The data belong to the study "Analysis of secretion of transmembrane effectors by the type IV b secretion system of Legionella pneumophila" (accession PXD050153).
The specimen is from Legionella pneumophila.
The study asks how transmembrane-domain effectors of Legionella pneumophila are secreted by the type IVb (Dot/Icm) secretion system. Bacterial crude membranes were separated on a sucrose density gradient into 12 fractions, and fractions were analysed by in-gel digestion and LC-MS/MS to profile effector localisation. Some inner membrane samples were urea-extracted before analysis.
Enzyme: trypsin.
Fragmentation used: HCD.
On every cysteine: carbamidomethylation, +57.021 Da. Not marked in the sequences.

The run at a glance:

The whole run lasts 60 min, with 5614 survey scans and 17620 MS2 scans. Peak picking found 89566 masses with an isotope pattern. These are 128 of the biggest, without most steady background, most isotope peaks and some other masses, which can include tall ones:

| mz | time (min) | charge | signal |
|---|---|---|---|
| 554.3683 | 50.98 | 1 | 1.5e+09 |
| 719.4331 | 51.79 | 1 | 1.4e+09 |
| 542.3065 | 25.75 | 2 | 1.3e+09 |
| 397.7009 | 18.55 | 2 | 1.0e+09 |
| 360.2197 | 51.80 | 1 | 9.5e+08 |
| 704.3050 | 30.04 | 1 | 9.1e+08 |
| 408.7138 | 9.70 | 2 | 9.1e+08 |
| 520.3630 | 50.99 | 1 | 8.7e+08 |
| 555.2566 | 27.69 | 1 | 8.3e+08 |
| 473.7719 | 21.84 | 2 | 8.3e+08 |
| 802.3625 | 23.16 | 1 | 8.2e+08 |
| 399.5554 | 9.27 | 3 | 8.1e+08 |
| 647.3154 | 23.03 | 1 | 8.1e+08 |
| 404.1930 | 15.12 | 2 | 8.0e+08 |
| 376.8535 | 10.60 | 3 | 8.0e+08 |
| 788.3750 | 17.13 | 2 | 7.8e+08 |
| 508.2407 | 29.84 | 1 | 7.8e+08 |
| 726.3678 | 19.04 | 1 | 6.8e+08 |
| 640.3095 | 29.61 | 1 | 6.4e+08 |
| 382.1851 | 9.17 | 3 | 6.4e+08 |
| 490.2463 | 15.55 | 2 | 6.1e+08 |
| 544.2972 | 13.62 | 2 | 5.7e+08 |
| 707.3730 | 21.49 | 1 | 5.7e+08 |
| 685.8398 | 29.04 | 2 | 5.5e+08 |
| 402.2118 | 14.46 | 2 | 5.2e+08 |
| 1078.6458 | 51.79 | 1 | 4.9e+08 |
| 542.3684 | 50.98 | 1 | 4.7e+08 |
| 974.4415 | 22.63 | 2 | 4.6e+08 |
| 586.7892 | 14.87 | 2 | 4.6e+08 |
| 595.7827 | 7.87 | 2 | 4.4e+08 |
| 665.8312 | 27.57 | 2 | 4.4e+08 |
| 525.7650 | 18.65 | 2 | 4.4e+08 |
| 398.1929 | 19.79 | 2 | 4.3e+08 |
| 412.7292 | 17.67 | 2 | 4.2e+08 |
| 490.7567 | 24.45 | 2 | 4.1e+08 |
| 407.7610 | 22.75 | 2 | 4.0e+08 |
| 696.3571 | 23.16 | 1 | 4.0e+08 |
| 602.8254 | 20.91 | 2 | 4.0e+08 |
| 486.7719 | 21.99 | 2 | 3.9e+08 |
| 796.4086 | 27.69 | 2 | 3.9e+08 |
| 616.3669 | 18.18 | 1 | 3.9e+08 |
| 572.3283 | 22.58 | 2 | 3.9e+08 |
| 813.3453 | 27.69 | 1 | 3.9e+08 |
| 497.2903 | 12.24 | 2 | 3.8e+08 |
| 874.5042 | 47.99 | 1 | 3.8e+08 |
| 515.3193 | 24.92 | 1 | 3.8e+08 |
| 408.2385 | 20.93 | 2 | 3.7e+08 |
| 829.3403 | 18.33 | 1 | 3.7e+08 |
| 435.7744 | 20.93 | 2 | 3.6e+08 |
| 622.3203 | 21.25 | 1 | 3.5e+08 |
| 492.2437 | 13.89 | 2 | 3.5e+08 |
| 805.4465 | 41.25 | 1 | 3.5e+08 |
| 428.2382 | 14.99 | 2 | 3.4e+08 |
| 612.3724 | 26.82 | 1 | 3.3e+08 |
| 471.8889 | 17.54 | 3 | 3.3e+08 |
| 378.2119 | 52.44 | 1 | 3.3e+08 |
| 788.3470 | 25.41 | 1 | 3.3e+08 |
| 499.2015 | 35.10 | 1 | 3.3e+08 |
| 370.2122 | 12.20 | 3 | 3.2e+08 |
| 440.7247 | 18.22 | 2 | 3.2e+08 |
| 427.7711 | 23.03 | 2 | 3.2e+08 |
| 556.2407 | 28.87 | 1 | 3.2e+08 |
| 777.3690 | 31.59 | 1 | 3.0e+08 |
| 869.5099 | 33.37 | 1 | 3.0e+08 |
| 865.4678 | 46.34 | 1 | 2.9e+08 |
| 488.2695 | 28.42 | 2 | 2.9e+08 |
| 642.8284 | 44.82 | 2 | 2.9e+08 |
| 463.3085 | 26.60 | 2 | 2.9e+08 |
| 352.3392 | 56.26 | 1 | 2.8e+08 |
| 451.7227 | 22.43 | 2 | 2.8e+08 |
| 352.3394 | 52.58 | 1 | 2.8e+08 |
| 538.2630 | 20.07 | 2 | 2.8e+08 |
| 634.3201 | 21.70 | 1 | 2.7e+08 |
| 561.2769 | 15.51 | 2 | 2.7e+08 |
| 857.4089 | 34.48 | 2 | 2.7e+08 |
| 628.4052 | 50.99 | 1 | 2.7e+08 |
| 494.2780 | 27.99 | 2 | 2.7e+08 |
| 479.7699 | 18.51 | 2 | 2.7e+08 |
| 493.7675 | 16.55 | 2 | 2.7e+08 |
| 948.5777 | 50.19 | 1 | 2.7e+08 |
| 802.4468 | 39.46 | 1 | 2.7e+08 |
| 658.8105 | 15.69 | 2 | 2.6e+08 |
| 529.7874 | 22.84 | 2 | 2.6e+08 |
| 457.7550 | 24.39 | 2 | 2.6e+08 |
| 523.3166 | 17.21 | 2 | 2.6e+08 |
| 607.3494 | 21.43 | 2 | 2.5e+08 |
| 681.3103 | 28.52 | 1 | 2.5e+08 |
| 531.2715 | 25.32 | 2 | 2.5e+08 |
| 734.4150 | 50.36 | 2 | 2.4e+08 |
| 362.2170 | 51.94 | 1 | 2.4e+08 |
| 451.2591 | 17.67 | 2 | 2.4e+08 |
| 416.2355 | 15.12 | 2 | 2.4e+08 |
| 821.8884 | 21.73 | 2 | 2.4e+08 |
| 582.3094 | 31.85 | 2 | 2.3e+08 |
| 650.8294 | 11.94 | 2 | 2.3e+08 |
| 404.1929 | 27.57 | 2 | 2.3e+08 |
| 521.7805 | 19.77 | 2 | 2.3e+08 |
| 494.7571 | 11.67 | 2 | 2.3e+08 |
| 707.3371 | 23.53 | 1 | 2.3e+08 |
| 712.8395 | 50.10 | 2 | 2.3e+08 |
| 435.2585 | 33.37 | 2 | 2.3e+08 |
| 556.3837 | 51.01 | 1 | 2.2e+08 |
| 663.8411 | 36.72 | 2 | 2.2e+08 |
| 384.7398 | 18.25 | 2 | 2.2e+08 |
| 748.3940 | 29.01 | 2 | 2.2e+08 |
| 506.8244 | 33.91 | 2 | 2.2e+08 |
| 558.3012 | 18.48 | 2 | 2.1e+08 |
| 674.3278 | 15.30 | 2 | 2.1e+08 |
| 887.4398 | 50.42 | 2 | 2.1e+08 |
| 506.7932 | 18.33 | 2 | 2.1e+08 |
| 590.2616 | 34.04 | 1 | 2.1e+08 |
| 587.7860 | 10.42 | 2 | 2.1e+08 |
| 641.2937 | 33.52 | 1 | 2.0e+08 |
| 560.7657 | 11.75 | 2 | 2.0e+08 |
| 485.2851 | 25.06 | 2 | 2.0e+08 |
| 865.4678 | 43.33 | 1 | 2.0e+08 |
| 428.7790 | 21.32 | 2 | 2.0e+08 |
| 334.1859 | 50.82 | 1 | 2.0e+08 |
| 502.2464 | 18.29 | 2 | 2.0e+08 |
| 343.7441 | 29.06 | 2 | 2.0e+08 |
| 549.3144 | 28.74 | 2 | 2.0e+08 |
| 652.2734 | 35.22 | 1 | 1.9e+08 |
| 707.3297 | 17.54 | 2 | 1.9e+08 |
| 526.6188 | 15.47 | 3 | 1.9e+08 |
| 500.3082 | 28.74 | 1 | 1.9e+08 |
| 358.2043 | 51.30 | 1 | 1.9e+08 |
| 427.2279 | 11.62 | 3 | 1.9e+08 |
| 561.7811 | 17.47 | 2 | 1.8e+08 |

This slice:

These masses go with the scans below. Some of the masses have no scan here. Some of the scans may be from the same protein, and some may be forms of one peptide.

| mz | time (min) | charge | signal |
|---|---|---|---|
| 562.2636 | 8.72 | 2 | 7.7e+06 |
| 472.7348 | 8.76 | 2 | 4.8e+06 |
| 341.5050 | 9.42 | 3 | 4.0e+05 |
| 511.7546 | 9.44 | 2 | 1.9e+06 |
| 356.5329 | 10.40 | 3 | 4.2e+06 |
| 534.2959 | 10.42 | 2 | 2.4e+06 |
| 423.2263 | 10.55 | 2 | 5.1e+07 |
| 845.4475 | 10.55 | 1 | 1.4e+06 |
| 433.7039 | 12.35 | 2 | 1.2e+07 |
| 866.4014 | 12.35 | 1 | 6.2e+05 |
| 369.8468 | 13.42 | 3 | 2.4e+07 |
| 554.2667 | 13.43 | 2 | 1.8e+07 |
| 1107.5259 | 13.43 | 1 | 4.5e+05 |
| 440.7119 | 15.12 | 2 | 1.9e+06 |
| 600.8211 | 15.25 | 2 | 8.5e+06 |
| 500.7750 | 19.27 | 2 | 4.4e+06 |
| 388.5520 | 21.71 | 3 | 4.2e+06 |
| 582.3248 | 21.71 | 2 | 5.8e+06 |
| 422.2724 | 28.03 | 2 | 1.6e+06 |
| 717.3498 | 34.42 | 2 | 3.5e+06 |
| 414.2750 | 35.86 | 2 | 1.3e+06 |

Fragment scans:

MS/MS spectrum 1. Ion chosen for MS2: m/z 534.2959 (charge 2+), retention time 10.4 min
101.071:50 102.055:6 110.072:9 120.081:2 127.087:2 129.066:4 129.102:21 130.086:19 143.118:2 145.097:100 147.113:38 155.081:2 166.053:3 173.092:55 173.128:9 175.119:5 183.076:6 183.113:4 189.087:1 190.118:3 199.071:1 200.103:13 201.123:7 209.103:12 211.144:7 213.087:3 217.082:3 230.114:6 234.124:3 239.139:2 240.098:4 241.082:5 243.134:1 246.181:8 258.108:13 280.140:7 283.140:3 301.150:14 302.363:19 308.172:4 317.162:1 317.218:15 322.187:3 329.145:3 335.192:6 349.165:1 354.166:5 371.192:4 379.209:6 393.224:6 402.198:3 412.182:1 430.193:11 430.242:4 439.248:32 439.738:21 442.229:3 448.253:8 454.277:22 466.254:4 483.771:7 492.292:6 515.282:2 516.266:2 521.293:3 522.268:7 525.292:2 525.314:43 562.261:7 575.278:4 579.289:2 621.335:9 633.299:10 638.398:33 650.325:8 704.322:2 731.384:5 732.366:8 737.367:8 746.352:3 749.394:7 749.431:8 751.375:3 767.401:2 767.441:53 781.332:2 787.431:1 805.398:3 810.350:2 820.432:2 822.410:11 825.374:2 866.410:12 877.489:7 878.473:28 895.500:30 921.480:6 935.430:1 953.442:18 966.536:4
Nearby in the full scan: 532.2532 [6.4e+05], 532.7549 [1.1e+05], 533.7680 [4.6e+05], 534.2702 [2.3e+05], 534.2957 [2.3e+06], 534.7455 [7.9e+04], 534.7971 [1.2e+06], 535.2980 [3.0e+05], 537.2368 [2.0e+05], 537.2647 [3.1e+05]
What each peak is: 101.071 -> imm. Q, 102.055 -> imm. E, 110.072 -> imm. H, 129.102 -> y1-H2O, 130.086 -> y1-NH3, 145.097 -> a2, 147.113 -> y1, 155.081 -> b2-H2O, 173.092 -> b2, 200.103 -> int. AQ, 209.103 -> int. AH, 230.114 -> int. QE-CO, 240.098 -> int. QE-H2O, 243.134 -> int. EI, 246.181 -> y2, 258.108 -> int. QE, 280.140 -> int. AHA, 283.140 -> b3-H2O, 301.150 -> b3, 308.172 -> int. HAV, 317.218 -> y3, 322.187 -> int. IAH, 329.145 -> int. AQE, 371.192 -> int. QEI, 379.209 -> int. AHAV, 393.224 -> int. IAHA, 402.198 -> a4, 412.182 -> b4-H2O, 430.193 -> b4, 439.248 -> y8-H2O^2, 439.738 -> y8-NH3^2, 442.229 -> int. AQEI, 448.253 -> y8^2, 454.277 -> y4, 483.771 -> y9^2, 525.292 -> parent-H2O^2, 525.314 -> y5, 638.398 -> y6, 749.431 -> y7-H2O, 751.375 -> b7, 767.441 -> y7, 822.410 -> b8, 877.489 -> y8-H2O, 878.473 -> y8-NH3, 895.500 -> y8, 921.480 -> b9, 966.536 -> y9
Likeliest peptide: TAQEIAHAVK
How sure: 99%
Not ruled out: none

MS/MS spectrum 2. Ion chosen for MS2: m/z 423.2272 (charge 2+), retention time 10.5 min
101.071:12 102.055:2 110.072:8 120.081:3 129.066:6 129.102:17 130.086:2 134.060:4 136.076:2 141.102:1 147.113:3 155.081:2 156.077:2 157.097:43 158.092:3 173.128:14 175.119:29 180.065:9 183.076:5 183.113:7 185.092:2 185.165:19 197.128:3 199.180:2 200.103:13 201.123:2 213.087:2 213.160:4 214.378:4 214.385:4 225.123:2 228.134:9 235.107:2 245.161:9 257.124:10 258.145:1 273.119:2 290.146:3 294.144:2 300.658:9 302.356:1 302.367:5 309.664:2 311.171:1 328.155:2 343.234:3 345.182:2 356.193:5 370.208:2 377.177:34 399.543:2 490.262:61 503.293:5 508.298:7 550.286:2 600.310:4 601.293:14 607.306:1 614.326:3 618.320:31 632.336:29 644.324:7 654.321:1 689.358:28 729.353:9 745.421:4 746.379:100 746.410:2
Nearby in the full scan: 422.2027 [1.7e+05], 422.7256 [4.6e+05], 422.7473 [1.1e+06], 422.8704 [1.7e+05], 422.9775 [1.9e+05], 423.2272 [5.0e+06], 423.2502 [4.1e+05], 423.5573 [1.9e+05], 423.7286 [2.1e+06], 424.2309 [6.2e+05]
What each peak is: 101.071 -> imm. Q, 129.066 -> int. GA, 129.102 -> a2, 157.097 -> b2, 158.092 -> y1-NH3, 173.128 -> int. LS-CO, 175.119 -> y1, 183.113 -> int. LS-H2O, 200.103 -> int. AQ, 201.123 -> int. LS, 228.134 -> b3, 257.124 -> int. GAQ, 273.119 -> y2-NH3, 290.146 -> y2, 300.658 -> y5-H2O^2, 309.664 -> y5^2, 345.182 -> y6^2, 356.193 -> b4, 370.208 -> int. GAQL, 377.177 -> y3, 490.262 -> y4, 600.310 -> y5-H2O, 601.293 -> y5-NH3, 618.320 -> y5, 689.358 -> y6, 729.353 -> y7-NH3, 746.379 -> y7
Likeliest peptide: VGAQLSDR
How sure: 99%
Not ruled out: none

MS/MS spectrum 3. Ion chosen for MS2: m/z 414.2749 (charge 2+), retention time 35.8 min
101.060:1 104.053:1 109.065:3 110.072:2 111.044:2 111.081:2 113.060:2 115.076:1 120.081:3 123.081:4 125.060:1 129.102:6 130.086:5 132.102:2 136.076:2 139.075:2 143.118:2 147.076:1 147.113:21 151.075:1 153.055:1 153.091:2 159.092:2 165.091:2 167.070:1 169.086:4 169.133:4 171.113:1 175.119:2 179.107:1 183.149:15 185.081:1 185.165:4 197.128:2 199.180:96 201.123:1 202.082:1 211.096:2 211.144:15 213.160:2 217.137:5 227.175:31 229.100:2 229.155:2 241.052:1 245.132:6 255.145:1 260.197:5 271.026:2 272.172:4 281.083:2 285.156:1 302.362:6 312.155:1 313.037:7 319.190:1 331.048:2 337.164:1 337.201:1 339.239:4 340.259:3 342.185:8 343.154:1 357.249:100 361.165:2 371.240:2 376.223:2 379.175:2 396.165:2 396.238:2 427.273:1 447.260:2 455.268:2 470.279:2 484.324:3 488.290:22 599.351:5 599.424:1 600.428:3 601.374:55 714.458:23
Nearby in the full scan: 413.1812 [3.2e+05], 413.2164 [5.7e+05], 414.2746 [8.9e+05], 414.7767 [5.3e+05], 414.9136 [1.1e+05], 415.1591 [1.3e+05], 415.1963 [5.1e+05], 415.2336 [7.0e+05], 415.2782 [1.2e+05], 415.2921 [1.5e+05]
What each peak is: 104.053 -> imm. M, 129.102 -> y1-H2O, 130.086 -> y1-NH3, 147.113 -> y1, 183.149 -> int. PI-CO, 199.180 -> a2, 211.144 -> int. PI, 217.137 -> int. LM-CO, 227.175 -> b2, 229.100 -> int. MP, 245.132 -> int. LM, 260.197 -> y2, 339.239 -> y3-H2O, 340.259 -> b3, 342.185 -> int. LMP, 357.249 -> y3, 455.268 -> int. LLMP, 470.279 -> y4-H2O, 488.290 -> y4, 601.374 -> y5, 714.458 -> y6
Likeliest peptide: LLLMPIK
How sure: 99%
Not ruled out: none

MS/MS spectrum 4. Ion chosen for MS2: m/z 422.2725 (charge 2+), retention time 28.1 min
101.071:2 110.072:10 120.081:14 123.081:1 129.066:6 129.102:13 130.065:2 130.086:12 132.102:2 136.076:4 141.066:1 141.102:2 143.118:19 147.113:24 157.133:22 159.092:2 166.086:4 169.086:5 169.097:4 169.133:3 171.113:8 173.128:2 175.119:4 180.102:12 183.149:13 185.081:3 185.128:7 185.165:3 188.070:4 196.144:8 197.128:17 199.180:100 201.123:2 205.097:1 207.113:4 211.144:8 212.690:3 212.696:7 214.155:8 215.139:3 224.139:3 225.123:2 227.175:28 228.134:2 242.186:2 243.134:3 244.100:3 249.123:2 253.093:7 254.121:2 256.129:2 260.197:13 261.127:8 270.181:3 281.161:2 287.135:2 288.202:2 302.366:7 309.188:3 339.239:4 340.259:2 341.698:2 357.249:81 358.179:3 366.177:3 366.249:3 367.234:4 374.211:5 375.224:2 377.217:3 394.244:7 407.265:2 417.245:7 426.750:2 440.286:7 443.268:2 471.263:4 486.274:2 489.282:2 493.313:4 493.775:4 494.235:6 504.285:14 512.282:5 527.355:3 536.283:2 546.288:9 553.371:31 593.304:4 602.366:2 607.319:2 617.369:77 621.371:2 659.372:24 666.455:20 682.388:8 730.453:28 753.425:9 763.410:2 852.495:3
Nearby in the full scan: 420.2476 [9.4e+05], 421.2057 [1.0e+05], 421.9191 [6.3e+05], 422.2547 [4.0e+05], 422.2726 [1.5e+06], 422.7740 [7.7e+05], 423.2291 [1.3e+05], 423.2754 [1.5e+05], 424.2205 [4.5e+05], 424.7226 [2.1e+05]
Relative to scan 3, the neutral mass is about 16.00 Da heavier. Shared peaks include that scan's b2, b3, y1, y2 and y3. Moved by the same mass: that scan's y4 to 504.285, y5 to 617.369, y6 to 730.453.
What each peak is: 129.102 -> y1-H2O, 130.086 -> y1-NH3, 147.113 -> y1, 183.149 -> int. PI-CO, 199.180 -> a2, 211.144 -> int. PI, 227.175 -> b2, 242.186 -> y2-H2O, 260.197 -> y2, 261.127 -> int. LM[+15.9949], 309.188 -> y5^2, 339.239 -> y3-H2O, 340.259 -> b3, 357.249 -> y3, 358.179 -> int. LM[+15.9949]P, 374.211 -> int. LLM[+15.9949], 440.286 -> y4-CH4SO, 471.263 -> int. LLM[+15.9949]P, 486.274 -> y4-H2O, 504.285 -> y4, 553.371 -> y5-CH4SO, 617.369 -> y5, 666.455 -> y6-CH4SO, 730.453 -> y6
Likeliest peptide: LLLM[+15.9949]PIK
How sure: 99%
Not ruled out: none

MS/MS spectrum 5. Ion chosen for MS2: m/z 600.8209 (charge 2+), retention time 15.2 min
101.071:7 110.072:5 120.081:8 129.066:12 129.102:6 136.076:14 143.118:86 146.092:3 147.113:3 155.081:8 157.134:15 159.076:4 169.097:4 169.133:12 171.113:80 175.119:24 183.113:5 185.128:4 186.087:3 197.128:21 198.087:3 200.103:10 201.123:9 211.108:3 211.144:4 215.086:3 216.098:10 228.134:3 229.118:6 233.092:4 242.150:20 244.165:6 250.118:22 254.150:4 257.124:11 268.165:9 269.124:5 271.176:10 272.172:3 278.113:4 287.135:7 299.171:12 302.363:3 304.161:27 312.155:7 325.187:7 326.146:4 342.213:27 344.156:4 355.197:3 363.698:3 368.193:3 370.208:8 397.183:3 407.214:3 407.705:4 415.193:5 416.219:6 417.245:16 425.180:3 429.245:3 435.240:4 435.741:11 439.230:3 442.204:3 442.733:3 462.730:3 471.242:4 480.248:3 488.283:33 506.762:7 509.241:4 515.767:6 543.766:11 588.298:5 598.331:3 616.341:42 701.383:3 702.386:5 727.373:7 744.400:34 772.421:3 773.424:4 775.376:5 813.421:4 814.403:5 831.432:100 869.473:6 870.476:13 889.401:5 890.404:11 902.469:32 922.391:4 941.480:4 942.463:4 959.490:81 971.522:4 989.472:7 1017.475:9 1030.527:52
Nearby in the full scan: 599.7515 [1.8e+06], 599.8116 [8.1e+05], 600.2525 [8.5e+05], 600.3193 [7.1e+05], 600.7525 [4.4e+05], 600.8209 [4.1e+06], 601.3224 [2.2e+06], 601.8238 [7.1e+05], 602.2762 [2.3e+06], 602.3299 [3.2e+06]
What each peak is: 101.071 -> imm. Q, 129.066 -> int. AG, 143.118 -> a2, 157.134 -> int. LA-CO, 159.076 -> int. AS, 171.113 -> b2, 175.119 -> y1, 185.128 -> int. LA, 198.087 -> int. SQ-H2O, 200.103 -> int. QA, 216.098 -> int. SQ, 242.150 -> b3, 257.124 -> int. QQ, 271.176 -> a4, 287.135 -> y2-NH3, 299.171 -> b4, 304.161 -> y2, 326.146 -> int. SQQ-H2O, 342.213 -> a5, 344.156 -> int. SQQ, 363.698 -> y6-H2O^2, 370.208 -> b5, 407.214 -> y7-H2O^2, 407.705 -> y7-NH3^2, 415.193 -> int. ASQQ, 416.219 -> y7^2, 417.245 -> y3, 439.230 -> b6-H2O, 442.733 -> y8-H2O^2, 471.242 -> y9-H2O^2, 480.248 -> y9^2, 488.283 -> y4, 506.762 -> y10-H2O^2, 515.767 -> y10^2, 598.331 -> y5-H2O, 616.341 -> y5, 727.373 -> y6-NH3, 744.400 -> y6, 813.421 -> y7-H2O, 814.403 -> y7-NH3, 831.432 -> y7, 902.469 -> y8, 941.480 -> y9-H2O, 942.463 -> y9-NH3, 959.490 -> y9, 1030.527 -> y10
Likeliest peptide: GLAGASQQAIER
How sure: 99%
Not ruled out: none
Likely also present: EVTPAISQEPK (2+), giving 147.113 -> y1, 229.118 -> b2, 244.165 -> y2, 588.298 -> y5, 701.383 -> y6, 772.421 -> y7, 869.473 -> y8

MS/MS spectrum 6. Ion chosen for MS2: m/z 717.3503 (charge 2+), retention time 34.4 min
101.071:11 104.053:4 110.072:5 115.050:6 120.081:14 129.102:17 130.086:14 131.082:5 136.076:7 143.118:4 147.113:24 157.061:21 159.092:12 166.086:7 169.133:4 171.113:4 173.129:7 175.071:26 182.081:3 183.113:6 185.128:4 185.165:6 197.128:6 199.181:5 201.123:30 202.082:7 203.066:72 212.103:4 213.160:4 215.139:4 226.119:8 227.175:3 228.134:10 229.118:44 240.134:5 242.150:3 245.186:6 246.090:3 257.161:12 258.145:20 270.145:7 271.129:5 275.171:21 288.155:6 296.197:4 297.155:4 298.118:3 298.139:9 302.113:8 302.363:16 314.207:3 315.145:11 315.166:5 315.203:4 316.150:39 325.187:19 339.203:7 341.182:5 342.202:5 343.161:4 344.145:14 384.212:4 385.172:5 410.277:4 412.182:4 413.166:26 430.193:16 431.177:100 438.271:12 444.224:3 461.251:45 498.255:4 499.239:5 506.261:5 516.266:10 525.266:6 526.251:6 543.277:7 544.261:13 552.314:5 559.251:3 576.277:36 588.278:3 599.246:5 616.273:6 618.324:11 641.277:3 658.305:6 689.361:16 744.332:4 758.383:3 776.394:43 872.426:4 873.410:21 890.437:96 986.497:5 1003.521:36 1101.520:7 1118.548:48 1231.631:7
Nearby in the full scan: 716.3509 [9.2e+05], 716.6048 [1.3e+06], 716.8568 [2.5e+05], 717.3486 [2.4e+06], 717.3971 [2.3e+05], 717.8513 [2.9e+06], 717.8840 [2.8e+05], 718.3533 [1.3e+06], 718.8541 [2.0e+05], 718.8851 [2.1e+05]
What each peak is: 101.071 -> imm. Q, 129.102 -> y1-H2O, 130.086 -> y1-NH3, 147.113 -> y1, 159.092 -> imm. W, 173.129 -> int. SL-CO, 175.071 -> a2, 183.113 -> int. SL-H2O, 201.123 -> int. SL, 202.082 -> int. NS, 203.066 -> b2, 228.134 -> int. IN, 229.118 -> int. DL, 257.161 -> y2-H2O, 258.145 -> y2-NH3, 275.171 -> y2, 288.155 -> a3, 297.155 -> int. INS-H2O, 298.139 -> b3-H2O, 302.113 -> int. DW, 315.145 -> int. WQ, 315.166 -> int. INS, 316.150 -> b3, 342.202 -> int. LDI, 343.161 -> int. DIN, 344.145 -> int. DLD, 413.166 -> b4-H2O, 430.193 -> int. DINS, 431.177 -> b4, 444.224 -> y3-NH3, 461.251 -> y3, 516.266 -> a5, 526.251 -> b5-H2O, 544.261 -> b5, 559.251 -> y4-NH3, 576.277 -> y4, 641.277 -> b6-NH3, 658.305 -> b6, 689.361 -> y5, 758.383 -> y6-H2O, 776.394 -> y6, 872.426 -> y7-H2O, 873.410 -> y7-NH3, 890.437 -> y7, 986.497 -> y8-NH3, 1003.521 -> y8, 1101.520 -> y9-NH3, 1118.548 -> y9, 1231.631 -> y10
Likeliest peptide: SDLDINSLDWQK
How sure: 99%
Not ruled out: none

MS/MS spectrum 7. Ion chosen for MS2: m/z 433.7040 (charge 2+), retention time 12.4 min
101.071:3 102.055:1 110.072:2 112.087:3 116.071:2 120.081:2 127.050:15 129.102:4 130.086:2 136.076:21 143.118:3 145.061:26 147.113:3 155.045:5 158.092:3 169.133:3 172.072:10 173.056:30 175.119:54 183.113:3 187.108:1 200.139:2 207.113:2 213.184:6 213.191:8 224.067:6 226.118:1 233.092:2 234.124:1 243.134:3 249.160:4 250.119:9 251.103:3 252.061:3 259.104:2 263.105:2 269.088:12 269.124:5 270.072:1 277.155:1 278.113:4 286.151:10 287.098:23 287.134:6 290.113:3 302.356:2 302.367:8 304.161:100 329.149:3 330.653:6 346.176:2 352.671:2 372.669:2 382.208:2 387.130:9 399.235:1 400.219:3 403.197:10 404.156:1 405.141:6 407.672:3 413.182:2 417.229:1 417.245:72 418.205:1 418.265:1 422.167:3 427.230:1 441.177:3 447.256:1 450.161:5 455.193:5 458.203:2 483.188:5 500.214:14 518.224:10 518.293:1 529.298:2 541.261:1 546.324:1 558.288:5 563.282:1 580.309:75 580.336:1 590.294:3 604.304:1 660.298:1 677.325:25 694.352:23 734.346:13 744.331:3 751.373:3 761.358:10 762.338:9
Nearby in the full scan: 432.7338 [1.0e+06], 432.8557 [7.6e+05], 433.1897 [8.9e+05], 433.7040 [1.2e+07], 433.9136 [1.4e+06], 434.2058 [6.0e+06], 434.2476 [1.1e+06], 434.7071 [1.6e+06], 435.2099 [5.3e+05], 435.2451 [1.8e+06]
What each peak is: 102.055 -> imm. E, 112.087 -> imm. R-NH3, 136.076 -> imm. Y, 145.061 -> a2, 155.045 -> b2-H2O, 158.092 -> y1-NH3, 172.072 -> int. GN, 173.056 -> b2, 175.119 -> y1, 243.134 -> int. IE, 249.160 -> int. YI-CO, 250.119 -> int. NY-CO, 259.104 -> a3, 269.088 -> b3-H2O, 270.072 -> b3-NH3, 277.155 -> int. YI, 278.113 -> int. NY, 286.151 -> y2-H2O, 287.098 -> b3, 287.134 -> y2-NH3, 304.161 -> y2, 399.235 -> y3-H2O, 400.219 -> y3-NH3, 417.245 -> y3, 422.167 -> a4, 450.161 -> b4, 563.282 -> y4-NH3, 580.309 -> y4, 677.325 -> y5-NH3, 694.352 -> y5, 734.346 -> y6-NH3, 751.373 -> y6
Likeliest peptide: DGNYIER
How sure: 99%
Not ruled out: none

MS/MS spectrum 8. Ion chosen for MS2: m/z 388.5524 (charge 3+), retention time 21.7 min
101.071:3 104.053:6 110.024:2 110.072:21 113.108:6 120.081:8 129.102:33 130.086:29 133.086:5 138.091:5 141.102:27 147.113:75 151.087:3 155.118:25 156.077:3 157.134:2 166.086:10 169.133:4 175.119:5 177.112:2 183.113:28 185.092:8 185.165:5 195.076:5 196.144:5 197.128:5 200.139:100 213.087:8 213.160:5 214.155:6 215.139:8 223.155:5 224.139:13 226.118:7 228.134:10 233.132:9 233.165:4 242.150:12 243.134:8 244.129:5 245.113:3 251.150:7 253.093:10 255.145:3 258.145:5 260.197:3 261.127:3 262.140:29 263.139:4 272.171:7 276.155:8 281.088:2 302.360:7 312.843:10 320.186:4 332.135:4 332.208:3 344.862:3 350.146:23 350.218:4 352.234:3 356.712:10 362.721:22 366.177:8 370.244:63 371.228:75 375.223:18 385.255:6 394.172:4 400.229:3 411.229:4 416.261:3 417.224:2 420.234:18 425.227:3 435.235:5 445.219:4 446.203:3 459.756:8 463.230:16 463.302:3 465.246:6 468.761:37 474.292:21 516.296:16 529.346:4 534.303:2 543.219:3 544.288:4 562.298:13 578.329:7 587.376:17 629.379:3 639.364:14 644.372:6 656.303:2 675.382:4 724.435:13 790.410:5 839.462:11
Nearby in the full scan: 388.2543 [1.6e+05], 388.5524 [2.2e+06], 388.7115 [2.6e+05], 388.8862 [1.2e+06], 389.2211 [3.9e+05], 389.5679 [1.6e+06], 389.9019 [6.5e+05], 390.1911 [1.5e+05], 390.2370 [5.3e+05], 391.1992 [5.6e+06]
What each peak is: 110.072 -> imm. H, 129.102 -> y1-H2O, 130.086 -> y1-NH3, 147.113 -> y1, 185.092 -> int. PD-CO, 185.165 -> int. IV-CO, 200.139 -> a2, 213.087 -> int. PD, 213.160 -> int. IV, 223.155 -> int. HI-CO, 228.134 -> b2, 244.129 -> y2-H2O, 245.113 -> y2-NH3, 251.150 -> int. HI, 253.093 -> int. DH, 262.140 -> y2, 312.843 -> y8^3, 350.146 -> int. PDH, 350.218 -> int. HIV, 362.721 -> y6^2, 366.177 -> int. DHI, 375.223 -> y3, 411.229 -> y7-H2O^2, 420.234 -> y7^2, 459.756 -> y8-H2O^2, 463.230 -> int. LPDH, 463.302 -> int. HIVI, 465.246 -> int. DHIV, 468.761 -> y8^2, 474.292 -> y4, 516.296 -> y9-H2O^2, 562.298 -> int. PDHIV, 587.376 -> y5, 675.382 -> int. PDHIVI, 724.435 -> y6, 839.462 -> y7
Likeliest peptide: NLPDHIVIDK
How sure: 99%
Not ruled out: none

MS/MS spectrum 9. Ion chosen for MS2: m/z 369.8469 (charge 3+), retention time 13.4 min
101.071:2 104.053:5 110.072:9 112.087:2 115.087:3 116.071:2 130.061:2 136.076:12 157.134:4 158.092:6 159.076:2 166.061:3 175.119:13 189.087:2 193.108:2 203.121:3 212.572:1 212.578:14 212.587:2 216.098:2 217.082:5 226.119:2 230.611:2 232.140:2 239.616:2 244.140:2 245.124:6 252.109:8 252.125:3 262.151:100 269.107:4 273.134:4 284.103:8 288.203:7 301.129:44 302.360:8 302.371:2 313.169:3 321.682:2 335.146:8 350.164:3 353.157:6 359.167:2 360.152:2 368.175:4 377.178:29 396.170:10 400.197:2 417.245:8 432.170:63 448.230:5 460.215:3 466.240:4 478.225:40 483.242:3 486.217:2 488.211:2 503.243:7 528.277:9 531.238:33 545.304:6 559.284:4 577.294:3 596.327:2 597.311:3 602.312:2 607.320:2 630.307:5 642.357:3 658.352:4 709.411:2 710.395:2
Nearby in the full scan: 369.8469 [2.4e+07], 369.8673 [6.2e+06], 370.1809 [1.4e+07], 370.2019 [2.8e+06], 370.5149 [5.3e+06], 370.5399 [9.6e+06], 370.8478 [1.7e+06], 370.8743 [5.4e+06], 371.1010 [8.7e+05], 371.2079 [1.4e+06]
What each peak is: 104.053 -> imm. M, 110.072 -> imm. H, 112.087 -> imm. R-NH3, 136.076 -> imm. Y, 158.092 -> y1-NH3, 175.119 -> y1, 189.087 -> int. TD-CO, 217.082 -> int. TD, 230.611 -> y4-H2O^2, 239.616 -> y4^2, 244.140 -> y2-H2O, 245.124 -> y2-NH3, 262.151 -> y2, 269.107 -> int. HM, 273.134 -> a2, 301.129 -> b2, 359.167 -> y3-H2O, 360.152 -> y3-NH3, 368.175 -> int. HMV, 377.178 -> y3, 432.170 -> b3, 460.215 -> y4-H2O, 478.225 -> y4, 503.243 -> a4, 531.238 -> b4, 559.284 -> y5-H2O, 577.294 -> y5, 602.312 -> a5, 630.307 -> b5, 658.352 -> y6-H2O
Likeliest peptide: YHMVVTDSR
How sure: 99%
Not ruled out: none

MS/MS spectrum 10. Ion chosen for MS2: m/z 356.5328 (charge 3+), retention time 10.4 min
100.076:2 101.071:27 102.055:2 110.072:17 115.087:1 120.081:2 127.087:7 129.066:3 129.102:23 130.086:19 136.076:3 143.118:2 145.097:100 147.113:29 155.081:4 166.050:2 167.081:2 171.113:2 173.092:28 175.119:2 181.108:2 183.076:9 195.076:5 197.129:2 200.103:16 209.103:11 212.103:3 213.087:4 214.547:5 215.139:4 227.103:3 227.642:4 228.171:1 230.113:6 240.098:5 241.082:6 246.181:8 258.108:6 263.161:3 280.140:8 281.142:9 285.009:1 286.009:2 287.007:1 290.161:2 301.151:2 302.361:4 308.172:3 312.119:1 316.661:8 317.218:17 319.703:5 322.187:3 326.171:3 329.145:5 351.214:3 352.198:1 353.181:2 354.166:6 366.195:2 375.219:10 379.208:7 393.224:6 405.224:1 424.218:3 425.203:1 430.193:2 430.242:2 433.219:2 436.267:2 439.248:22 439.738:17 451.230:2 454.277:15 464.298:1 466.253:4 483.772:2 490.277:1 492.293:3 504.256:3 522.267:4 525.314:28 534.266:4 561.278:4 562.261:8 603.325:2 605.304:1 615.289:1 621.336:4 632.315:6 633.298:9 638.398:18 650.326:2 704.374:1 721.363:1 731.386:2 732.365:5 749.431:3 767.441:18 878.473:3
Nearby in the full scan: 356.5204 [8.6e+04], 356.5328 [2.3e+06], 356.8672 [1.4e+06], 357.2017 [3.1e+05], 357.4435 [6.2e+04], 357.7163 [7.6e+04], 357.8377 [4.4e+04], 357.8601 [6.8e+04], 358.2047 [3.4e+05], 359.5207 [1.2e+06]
Same neutral mass as scan 1, at another charge and at about the same time. Shared peaks include scan 1's y1, y2, y3, y4, y5, y6, y7 and y9^2.
What each peak is: 101.071 -> imm. Q, 102.055 -> imm. E, 110.072 -> imm. H, 129.102 -> y1-H2O, 130.086 -> y1-NH3, 143.118 -> int. AV-CO, 145.097 -> a2, 147.113 -> y1, 155.081 -> b2-H2O, 171.113 -> int. AV, 173.092 -> b2, 181.108 -> int. AH-CO, 200.103 -> int. AQ, 209.103 -> int. AH, 227.642 -> y4^2, 228.171 -> y2-H2O, 230.113 -> int. QE-CO, 240.098 -> int. QE-H2O, 246.181 -> y2, 258.108 -> int. QE, 263.161 -> y5^2, 280.140 -> int. AHA, 301.151 -> b3, 308.172 -> int. HAV, 317.218 -> y3, 319.703 -> y6^2, 322.187 -> int. IAH, 329.145 -> int. AQE, 375.219 -> y7-H2O^2, 379.208 -> int. AHAV, 393.224 -> int. IAHA, 430.193 -> b4, 436.267 -> y4-H2O, 439.248 -> y8-H2O^2, 439.738 -> y8-NH3^2, 451.230 -> int. EIAH, 454.277 -> y4, 483.772 -> y9^2, 525.314 -> y5, 638.398 -> y6, 749.431 -> y7-H2O, 767.441 -> y7, 878.473 -> y8-NH3
Likeliest peptide: TAQEIAHAVK
How sure: 99%
Not ruled out: none

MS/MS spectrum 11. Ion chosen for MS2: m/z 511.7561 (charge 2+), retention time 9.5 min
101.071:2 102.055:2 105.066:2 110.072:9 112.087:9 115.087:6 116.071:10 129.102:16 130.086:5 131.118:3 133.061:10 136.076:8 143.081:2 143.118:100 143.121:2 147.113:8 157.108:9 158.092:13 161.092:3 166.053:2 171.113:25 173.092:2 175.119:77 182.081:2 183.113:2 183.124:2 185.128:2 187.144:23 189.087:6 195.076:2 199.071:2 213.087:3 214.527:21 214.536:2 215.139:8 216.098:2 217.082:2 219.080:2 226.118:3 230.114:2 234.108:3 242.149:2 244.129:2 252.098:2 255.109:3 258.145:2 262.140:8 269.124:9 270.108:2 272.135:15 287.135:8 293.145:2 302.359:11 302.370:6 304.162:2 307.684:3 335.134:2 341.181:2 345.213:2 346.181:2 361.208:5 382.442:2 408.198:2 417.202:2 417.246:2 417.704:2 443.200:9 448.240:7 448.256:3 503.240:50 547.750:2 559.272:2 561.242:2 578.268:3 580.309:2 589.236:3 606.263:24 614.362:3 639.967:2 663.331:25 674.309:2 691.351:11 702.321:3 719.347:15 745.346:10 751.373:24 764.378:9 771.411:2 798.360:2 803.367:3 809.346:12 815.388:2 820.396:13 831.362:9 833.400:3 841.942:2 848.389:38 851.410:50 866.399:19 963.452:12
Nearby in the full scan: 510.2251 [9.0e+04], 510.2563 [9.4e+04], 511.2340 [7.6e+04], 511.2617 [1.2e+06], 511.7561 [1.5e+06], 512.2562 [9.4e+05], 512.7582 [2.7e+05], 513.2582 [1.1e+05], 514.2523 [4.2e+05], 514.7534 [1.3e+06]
Compared with scan 7, this peptide measures about 156.10 Da heavier. Recurring here: that scan's y1, y2, y3, y4 and y6. Shifted by that mass: scan 7's b3 to 443.200 (b4 here), b4 to 606.263 (b5 here).
What each peak is: 102.055 -> imm. E, 112.087 -> imm. R-NH3, 136.076 -> imm. Y, 157.108 -> y1-H2O, 158.092 -> y1-NH3, 175.119 -> y1, 255.109 -> b2-NH3, 272.135 -> b2, 287.135 -> y2-NH3, 304.162 -> y2, 335.134 -> int. GNY, 417.246 -> y3, 443.200 -> b4, 503.240 -> parent-NH3^2, 578.268 -> a5, 580.309 -> y4, 589.236 -> b5-NH3, 606.263 -> b5, 691.351 -> a6, 702.321 -> b6-NH3, 719.347 -> b6, 751.373 -> y6, 820.396 -> a7, 831.362 -> b7-NH3, 848.389 -> b7, 866.399 -> y7
Likeliest peptide: RDGNYIER
How sure: 99%
Not ruled out: none
Likely also present: GISTSQSVDK (2+), giving 147.113 -> y1, 171.113 -> b2, 258.145 -> b3, 262.140 -> y2, 361.208 -> y3, 448.240 -> y4, 663.331 -> y6, 764.378 -> y7, 851.410 -> y8

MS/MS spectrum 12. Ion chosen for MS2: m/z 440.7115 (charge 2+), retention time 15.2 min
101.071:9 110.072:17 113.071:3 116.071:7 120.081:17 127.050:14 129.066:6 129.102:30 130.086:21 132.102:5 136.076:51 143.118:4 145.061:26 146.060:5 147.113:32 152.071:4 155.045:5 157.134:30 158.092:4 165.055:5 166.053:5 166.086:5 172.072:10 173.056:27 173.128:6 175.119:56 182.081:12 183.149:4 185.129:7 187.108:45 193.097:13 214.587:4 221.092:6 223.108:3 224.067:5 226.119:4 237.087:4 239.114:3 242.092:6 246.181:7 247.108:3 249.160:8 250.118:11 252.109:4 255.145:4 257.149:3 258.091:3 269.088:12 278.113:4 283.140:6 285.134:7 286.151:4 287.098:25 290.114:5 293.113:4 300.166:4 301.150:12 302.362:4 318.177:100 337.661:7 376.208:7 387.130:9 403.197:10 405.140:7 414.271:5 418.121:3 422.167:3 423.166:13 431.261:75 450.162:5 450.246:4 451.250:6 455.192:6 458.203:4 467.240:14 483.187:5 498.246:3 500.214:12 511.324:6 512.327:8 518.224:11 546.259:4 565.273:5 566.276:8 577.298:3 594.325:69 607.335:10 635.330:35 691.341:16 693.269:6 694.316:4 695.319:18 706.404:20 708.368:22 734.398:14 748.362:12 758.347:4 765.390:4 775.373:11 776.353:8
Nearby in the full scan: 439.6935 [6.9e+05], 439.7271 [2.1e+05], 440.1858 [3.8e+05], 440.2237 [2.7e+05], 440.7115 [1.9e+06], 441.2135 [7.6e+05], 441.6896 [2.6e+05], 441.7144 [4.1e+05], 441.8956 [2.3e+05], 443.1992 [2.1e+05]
Against scan 7, this peptide measures about 14.01 Da heavier. Shared peaks include scan 7's b2, b3, b4 and y1. Shifted by that mass: that scan's y2 to 318.177, y3 to 431.261, y4 to 594.325, y5 to 708.368, y6 to 765.390.
What each peak is: 136.076 -> imm. Y, 145.061 -> a2, 155.045 -> b2-H2O, 158.092 -> y1-NH3, 172.072 -> int. GN, 173.056 -> b2, 175.119 -> y1, 250.118 -> int. NY-CO, 257.149 -> int. IE[+14.0157], 269.088 -> b3-H2O, 278.113 -> int. NY, 287.098 -> b3, 300.166 -> y2-H2O, 301.150 -> y2-NH3, 318.177 -> y2, 422.167 -> a4, 431.261 -> y3, 450.162 -> b4, 577.298 -> y4-NH3, 594.325 -> y4, 691.341 -> y5-NH3, 708.368 -> y5, 748.362 -> y6-NH3, 765.390 -> y6
Likeliest peptide: DGNYIE[+14.0157]R
How sure: 90%
Not ruled out: none

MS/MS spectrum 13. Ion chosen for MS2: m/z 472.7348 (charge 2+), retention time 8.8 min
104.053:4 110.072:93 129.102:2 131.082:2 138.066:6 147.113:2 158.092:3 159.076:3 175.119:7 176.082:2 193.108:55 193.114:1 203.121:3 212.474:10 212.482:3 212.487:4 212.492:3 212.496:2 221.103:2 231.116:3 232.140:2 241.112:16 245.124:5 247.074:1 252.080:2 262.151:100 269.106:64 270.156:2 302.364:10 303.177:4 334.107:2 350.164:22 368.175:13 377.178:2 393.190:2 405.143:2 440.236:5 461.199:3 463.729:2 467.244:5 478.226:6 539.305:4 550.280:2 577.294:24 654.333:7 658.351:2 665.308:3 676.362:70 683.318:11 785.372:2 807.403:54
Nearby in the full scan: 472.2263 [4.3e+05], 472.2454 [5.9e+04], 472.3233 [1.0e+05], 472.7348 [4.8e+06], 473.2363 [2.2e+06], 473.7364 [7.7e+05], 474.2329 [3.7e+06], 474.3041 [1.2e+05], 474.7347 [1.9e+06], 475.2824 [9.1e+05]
Relative to scan 9, this peptide measures about 163.06 Da lighter. Shared peaks include scan 9's y1, y2, y3, y4 and y5. Moved by the same mass: scan 9's b3 to 269.106 (b2 here), b4 to 368.175 (b3 here), b5 to 467.244 (b4 here).
What each peak is: 104.053 -> imm. M, 110.072 -> imm. H, 158.092 -> y1-NH3, 175.119 -> y1, 203.121 -> int. MV-CO, 231.116 -> int. MV, 241.112 -> a2, 245.124 -> y2-NH3, 262.151 -> y2, 269.106 -> b2, 350.164 -> b3-H2O, 368.175 -> b3, 377.178 -> y3, 461.199 -> y4-NH3, 463.729 -> parent-H2O^2, 467.244 -> b4, 478.226 -> y4, 550.280 -> b5-H2O, 577.294 -> y5, 658.351 -> y6-H2O, 665.308 -> b6-H2O, 676.362 -> y6, 683.318 -> b6, 807.403 -> y7
Likeliest peptide: HMVVTDSR
How sure: 99%
Not ruled out: none

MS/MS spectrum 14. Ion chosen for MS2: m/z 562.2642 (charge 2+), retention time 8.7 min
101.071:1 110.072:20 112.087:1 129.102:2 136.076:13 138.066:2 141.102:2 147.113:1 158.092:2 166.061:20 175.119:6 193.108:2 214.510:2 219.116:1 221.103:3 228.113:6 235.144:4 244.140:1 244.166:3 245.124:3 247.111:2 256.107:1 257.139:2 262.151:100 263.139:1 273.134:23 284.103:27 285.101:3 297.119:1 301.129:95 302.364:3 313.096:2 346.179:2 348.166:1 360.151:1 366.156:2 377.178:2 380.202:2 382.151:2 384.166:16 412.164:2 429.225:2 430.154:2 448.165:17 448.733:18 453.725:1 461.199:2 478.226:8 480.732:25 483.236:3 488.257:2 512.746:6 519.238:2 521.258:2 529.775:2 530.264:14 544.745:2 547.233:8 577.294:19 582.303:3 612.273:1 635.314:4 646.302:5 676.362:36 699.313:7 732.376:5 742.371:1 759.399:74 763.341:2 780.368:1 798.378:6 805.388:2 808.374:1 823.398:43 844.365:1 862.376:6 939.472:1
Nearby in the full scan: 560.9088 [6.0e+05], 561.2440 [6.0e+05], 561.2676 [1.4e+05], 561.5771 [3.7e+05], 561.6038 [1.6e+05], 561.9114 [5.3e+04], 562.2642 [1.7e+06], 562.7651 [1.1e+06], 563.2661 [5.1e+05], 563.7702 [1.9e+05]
Compared with scan 9, the neutral mass is about 15.99 Da heavier. Recurring here: scan 9's b2, y1, y2, y3, y4 and y5. Moved by the same mass: scan 9's b3 to 448.165, b4 to 547.233, b5 to 646.302.
What each peak is: 110.072 -> imm. H, 112.087 -> imm. R-NH3, 136.076 -> imm. Y, 158.092 -> y1-NH3, 175.119 -> y1, 219.116 -> int. M[+15.9949]V-CO, 244.140 -> y2-H2O, 245.124 -> y2-NH3, 247.111 -> int. M[+15.9949]V, 262.151 -> y2, 273.134 -> a2, 285.101 -> int. HM[+15.9949], 301.129 -> b2, 346.179 -> int. M[+15.9949]VV, 360.151 -> y3-NH3, 377.178 -> y3, 384.166 -> b3-CH4SO, 430.154 -> b3-H2O, 448.165 -> b3, 448.733 -> y8-CH4SO^2, 461.199 -> y4-NH3, 478.226 -> y4, 480.732 -> y8^2, 483.236 -> b4-CH4SO, 519.238 -> a4, 530.264 -> parent-CH4SO^2, 547.233 -> b4, 577.294 -> y5, 582.303 -> b5-CH4SO, 646.302 -> b5, 676.362 -> y6, 759.399 -> y7-CH4SO, 798.378 -> b7-CH4SO, 805.388 -> y7-H2O, 823.398 -> y7, 844.365 -> b7-H2O, 862.376 -> b7
Likeliest peptide: YHM[+15.9949]VVTDSR
How sure: 99%
Not ruled out: none

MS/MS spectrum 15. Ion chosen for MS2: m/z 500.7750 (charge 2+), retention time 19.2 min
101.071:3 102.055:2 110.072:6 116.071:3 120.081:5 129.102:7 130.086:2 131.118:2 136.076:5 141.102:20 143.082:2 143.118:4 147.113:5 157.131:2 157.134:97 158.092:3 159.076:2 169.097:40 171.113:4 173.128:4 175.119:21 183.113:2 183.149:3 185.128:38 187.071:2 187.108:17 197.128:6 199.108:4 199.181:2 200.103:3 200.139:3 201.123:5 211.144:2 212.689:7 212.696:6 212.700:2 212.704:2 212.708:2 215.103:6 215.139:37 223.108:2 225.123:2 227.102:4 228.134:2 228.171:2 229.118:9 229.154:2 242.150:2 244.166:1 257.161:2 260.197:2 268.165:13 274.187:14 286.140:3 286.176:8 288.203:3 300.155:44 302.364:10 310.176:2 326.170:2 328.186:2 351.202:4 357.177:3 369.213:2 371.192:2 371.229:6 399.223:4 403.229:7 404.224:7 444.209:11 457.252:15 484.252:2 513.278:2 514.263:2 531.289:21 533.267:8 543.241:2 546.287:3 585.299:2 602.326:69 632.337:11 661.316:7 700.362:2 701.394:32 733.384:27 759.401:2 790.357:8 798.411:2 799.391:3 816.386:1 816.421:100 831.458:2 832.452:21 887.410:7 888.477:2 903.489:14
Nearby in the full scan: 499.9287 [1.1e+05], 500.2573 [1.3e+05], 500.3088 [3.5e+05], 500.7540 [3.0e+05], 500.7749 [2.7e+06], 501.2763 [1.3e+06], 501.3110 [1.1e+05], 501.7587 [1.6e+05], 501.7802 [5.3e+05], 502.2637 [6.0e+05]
What each peak is: 102.055 -> imm. E, 141.102 -> a2, 158.092 -> y1-NH3, 169.097 -> b2, 175.119 -> y1, 268.165 -> b3, 300.155 -> int. VEA, 351.202 -> b4-H2O, 357.177 -> int. VEAG, 369.213 -> b4, 371.229 -> int. AVTV, 404.224 -> y4, 533.267 -> y5, 632.337 -> y6, 733.384 -> y7, 832.452 -> y8, 903.489 -> y9
Likeliest peptide: PAVTVEAGTR
How sure: 99%
Not ruled out: none

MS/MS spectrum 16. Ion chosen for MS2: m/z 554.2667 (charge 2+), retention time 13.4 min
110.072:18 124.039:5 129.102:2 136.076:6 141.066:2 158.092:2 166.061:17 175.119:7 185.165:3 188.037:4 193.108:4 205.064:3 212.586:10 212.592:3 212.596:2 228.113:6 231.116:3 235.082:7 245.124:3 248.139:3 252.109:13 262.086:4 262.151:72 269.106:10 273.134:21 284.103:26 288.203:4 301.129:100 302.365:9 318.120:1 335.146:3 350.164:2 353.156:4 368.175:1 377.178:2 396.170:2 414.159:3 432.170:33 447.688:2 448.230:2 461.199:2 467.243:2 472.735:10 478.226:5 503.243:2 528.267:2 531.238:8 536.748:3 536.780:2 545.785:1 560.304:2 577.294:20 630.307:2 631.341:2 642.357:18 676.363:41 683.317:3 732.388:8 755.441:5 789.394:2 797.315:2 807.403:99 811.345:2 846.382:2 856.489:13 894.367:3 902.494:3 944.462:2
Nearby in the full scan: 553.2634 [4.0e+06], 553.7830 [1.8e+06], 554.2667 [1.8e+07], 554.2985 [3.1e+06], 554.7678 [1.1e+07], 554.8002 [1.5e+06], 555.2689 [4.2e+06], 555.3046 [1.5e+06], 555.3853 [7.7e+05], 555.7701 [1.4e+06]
The same neutral mass as scan 9, at another charge and at about the same time. The peaks in common include that scan's b3, b4, b5, y1, y2, y3, y4 and y5.
What each peak is: 110.072 -> imm. H, 136.076 -> imm. Y, 158.092 -> y1-NH3, 175.119 -> y1, 231.116 -> int. MV, 245.124 -> y2-NH3, 262.151 -> y2, 269.106 -> int. HM, 273.134 -> a2, 301.129 -> b2, 368.175 -> int. HMV, 377.178 -> y3, 414.159 -> b3-H2O, 432.170 -> b3, 461.199 -> y4-NH3, 467.243 -> int. HMVV, 472.735 -> y8^2, 478.226 -> y4, 503.243 -> a4, 531.238 -> b4, 577.294 -> y5, 630.307 -> b5, 676.363 -> y6, 789.394 -> y7-H2O, 807.403 -> y7, 846.382 -> b7, 944.462 -> y8
Likeliest peptide: YHMVVTDSR
How sure: 99%
Not ruled out: none

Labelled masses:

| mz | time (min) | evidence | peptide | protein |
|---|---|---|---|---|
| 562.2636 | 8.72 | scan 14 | YHM[+15.9949]VVTDSR | rpsP |
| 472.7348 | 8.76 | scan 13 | HMVVTDSR | rpsP |
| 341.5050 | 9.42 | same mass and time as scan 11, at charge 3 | RDGNYIER | rpsP |
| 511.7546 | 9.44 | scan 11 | RDGNYIER | rpsP |
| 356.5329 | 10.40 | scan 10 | TAQEIAHAVK | FAD-binding oxidoreductase (A0AAN5PE97) |
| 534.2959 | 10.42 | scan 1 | TAQEIAHAVK | FAD-binding oxidoreductase (A0AAN5PE97) |
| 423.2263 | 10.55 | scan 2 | VGAQLSDR | rpsP |
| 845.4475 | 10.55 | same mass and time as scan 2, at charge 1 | VGAQLSDR | rpsP |
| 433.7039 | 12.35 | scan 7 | DGNYIER | rpsP |
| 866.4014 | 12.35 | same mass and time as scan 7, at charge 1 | DGNYIER | rpsP |
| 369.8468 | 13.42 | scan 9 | YHMVVTDSR | rpsP |
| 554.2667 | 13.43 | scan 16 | YHMVVTDSR | rpsP |
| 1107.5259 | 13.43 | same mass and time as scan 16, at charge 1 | YHMVVTDSR | rpsP |
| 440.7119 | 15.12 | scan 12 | DGNYIE[+14.0157]R | rpsP |
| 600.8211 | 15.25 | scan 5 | GLAGASQQAIER | FAD-binding oxidoreductase (A0AAN5PE97) |
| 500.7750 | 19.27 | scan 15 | PAVTVEAGTR | FAD-binding oxidoreductase (A0AAN5PE97) |
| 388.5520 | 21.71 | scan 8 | NLPDHIVIDK | FAD-binding oxidoreductase (A0AAN5PE97) |
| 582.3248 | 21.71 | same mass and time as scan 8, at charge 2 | NLPDHIVIDK | FAD-binding oxidoreductase (A0AAN5PE97) |
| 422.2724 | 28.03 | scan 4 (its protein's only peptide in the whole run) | LLLM[+15.9949]PIK | Sterol desaturase family protein (A0A133WX57) (rests on one peptide) |
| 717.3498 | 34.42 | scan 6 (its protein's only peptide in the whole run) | SDLDINSLDWQK | hisI (rests on one peptide) |
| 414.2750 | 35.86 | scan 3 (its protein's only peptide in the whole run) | LLLMPIK | Sterol desaturase family protein (A0A133WX57) (rests on one peptide) |

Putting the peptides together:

- Scans 1, 5, 8, 10 and 15: 4 peptides of FAD-binding oxidoreductase (JBJ86_01500, A0AAN5PE97). These scans cover residues 127-136, 193-202, 406-415 and 478-489 of its 598 residues.
- Scans 2, 7, 9, 11, 12, 13, 14 and 16: 5 peptides of Small ribosomal subunit protein bS16 (rpsP, Q5ZYH3). These scans cover residues 17-25, 28-35 and 63-70 of its 86 residues.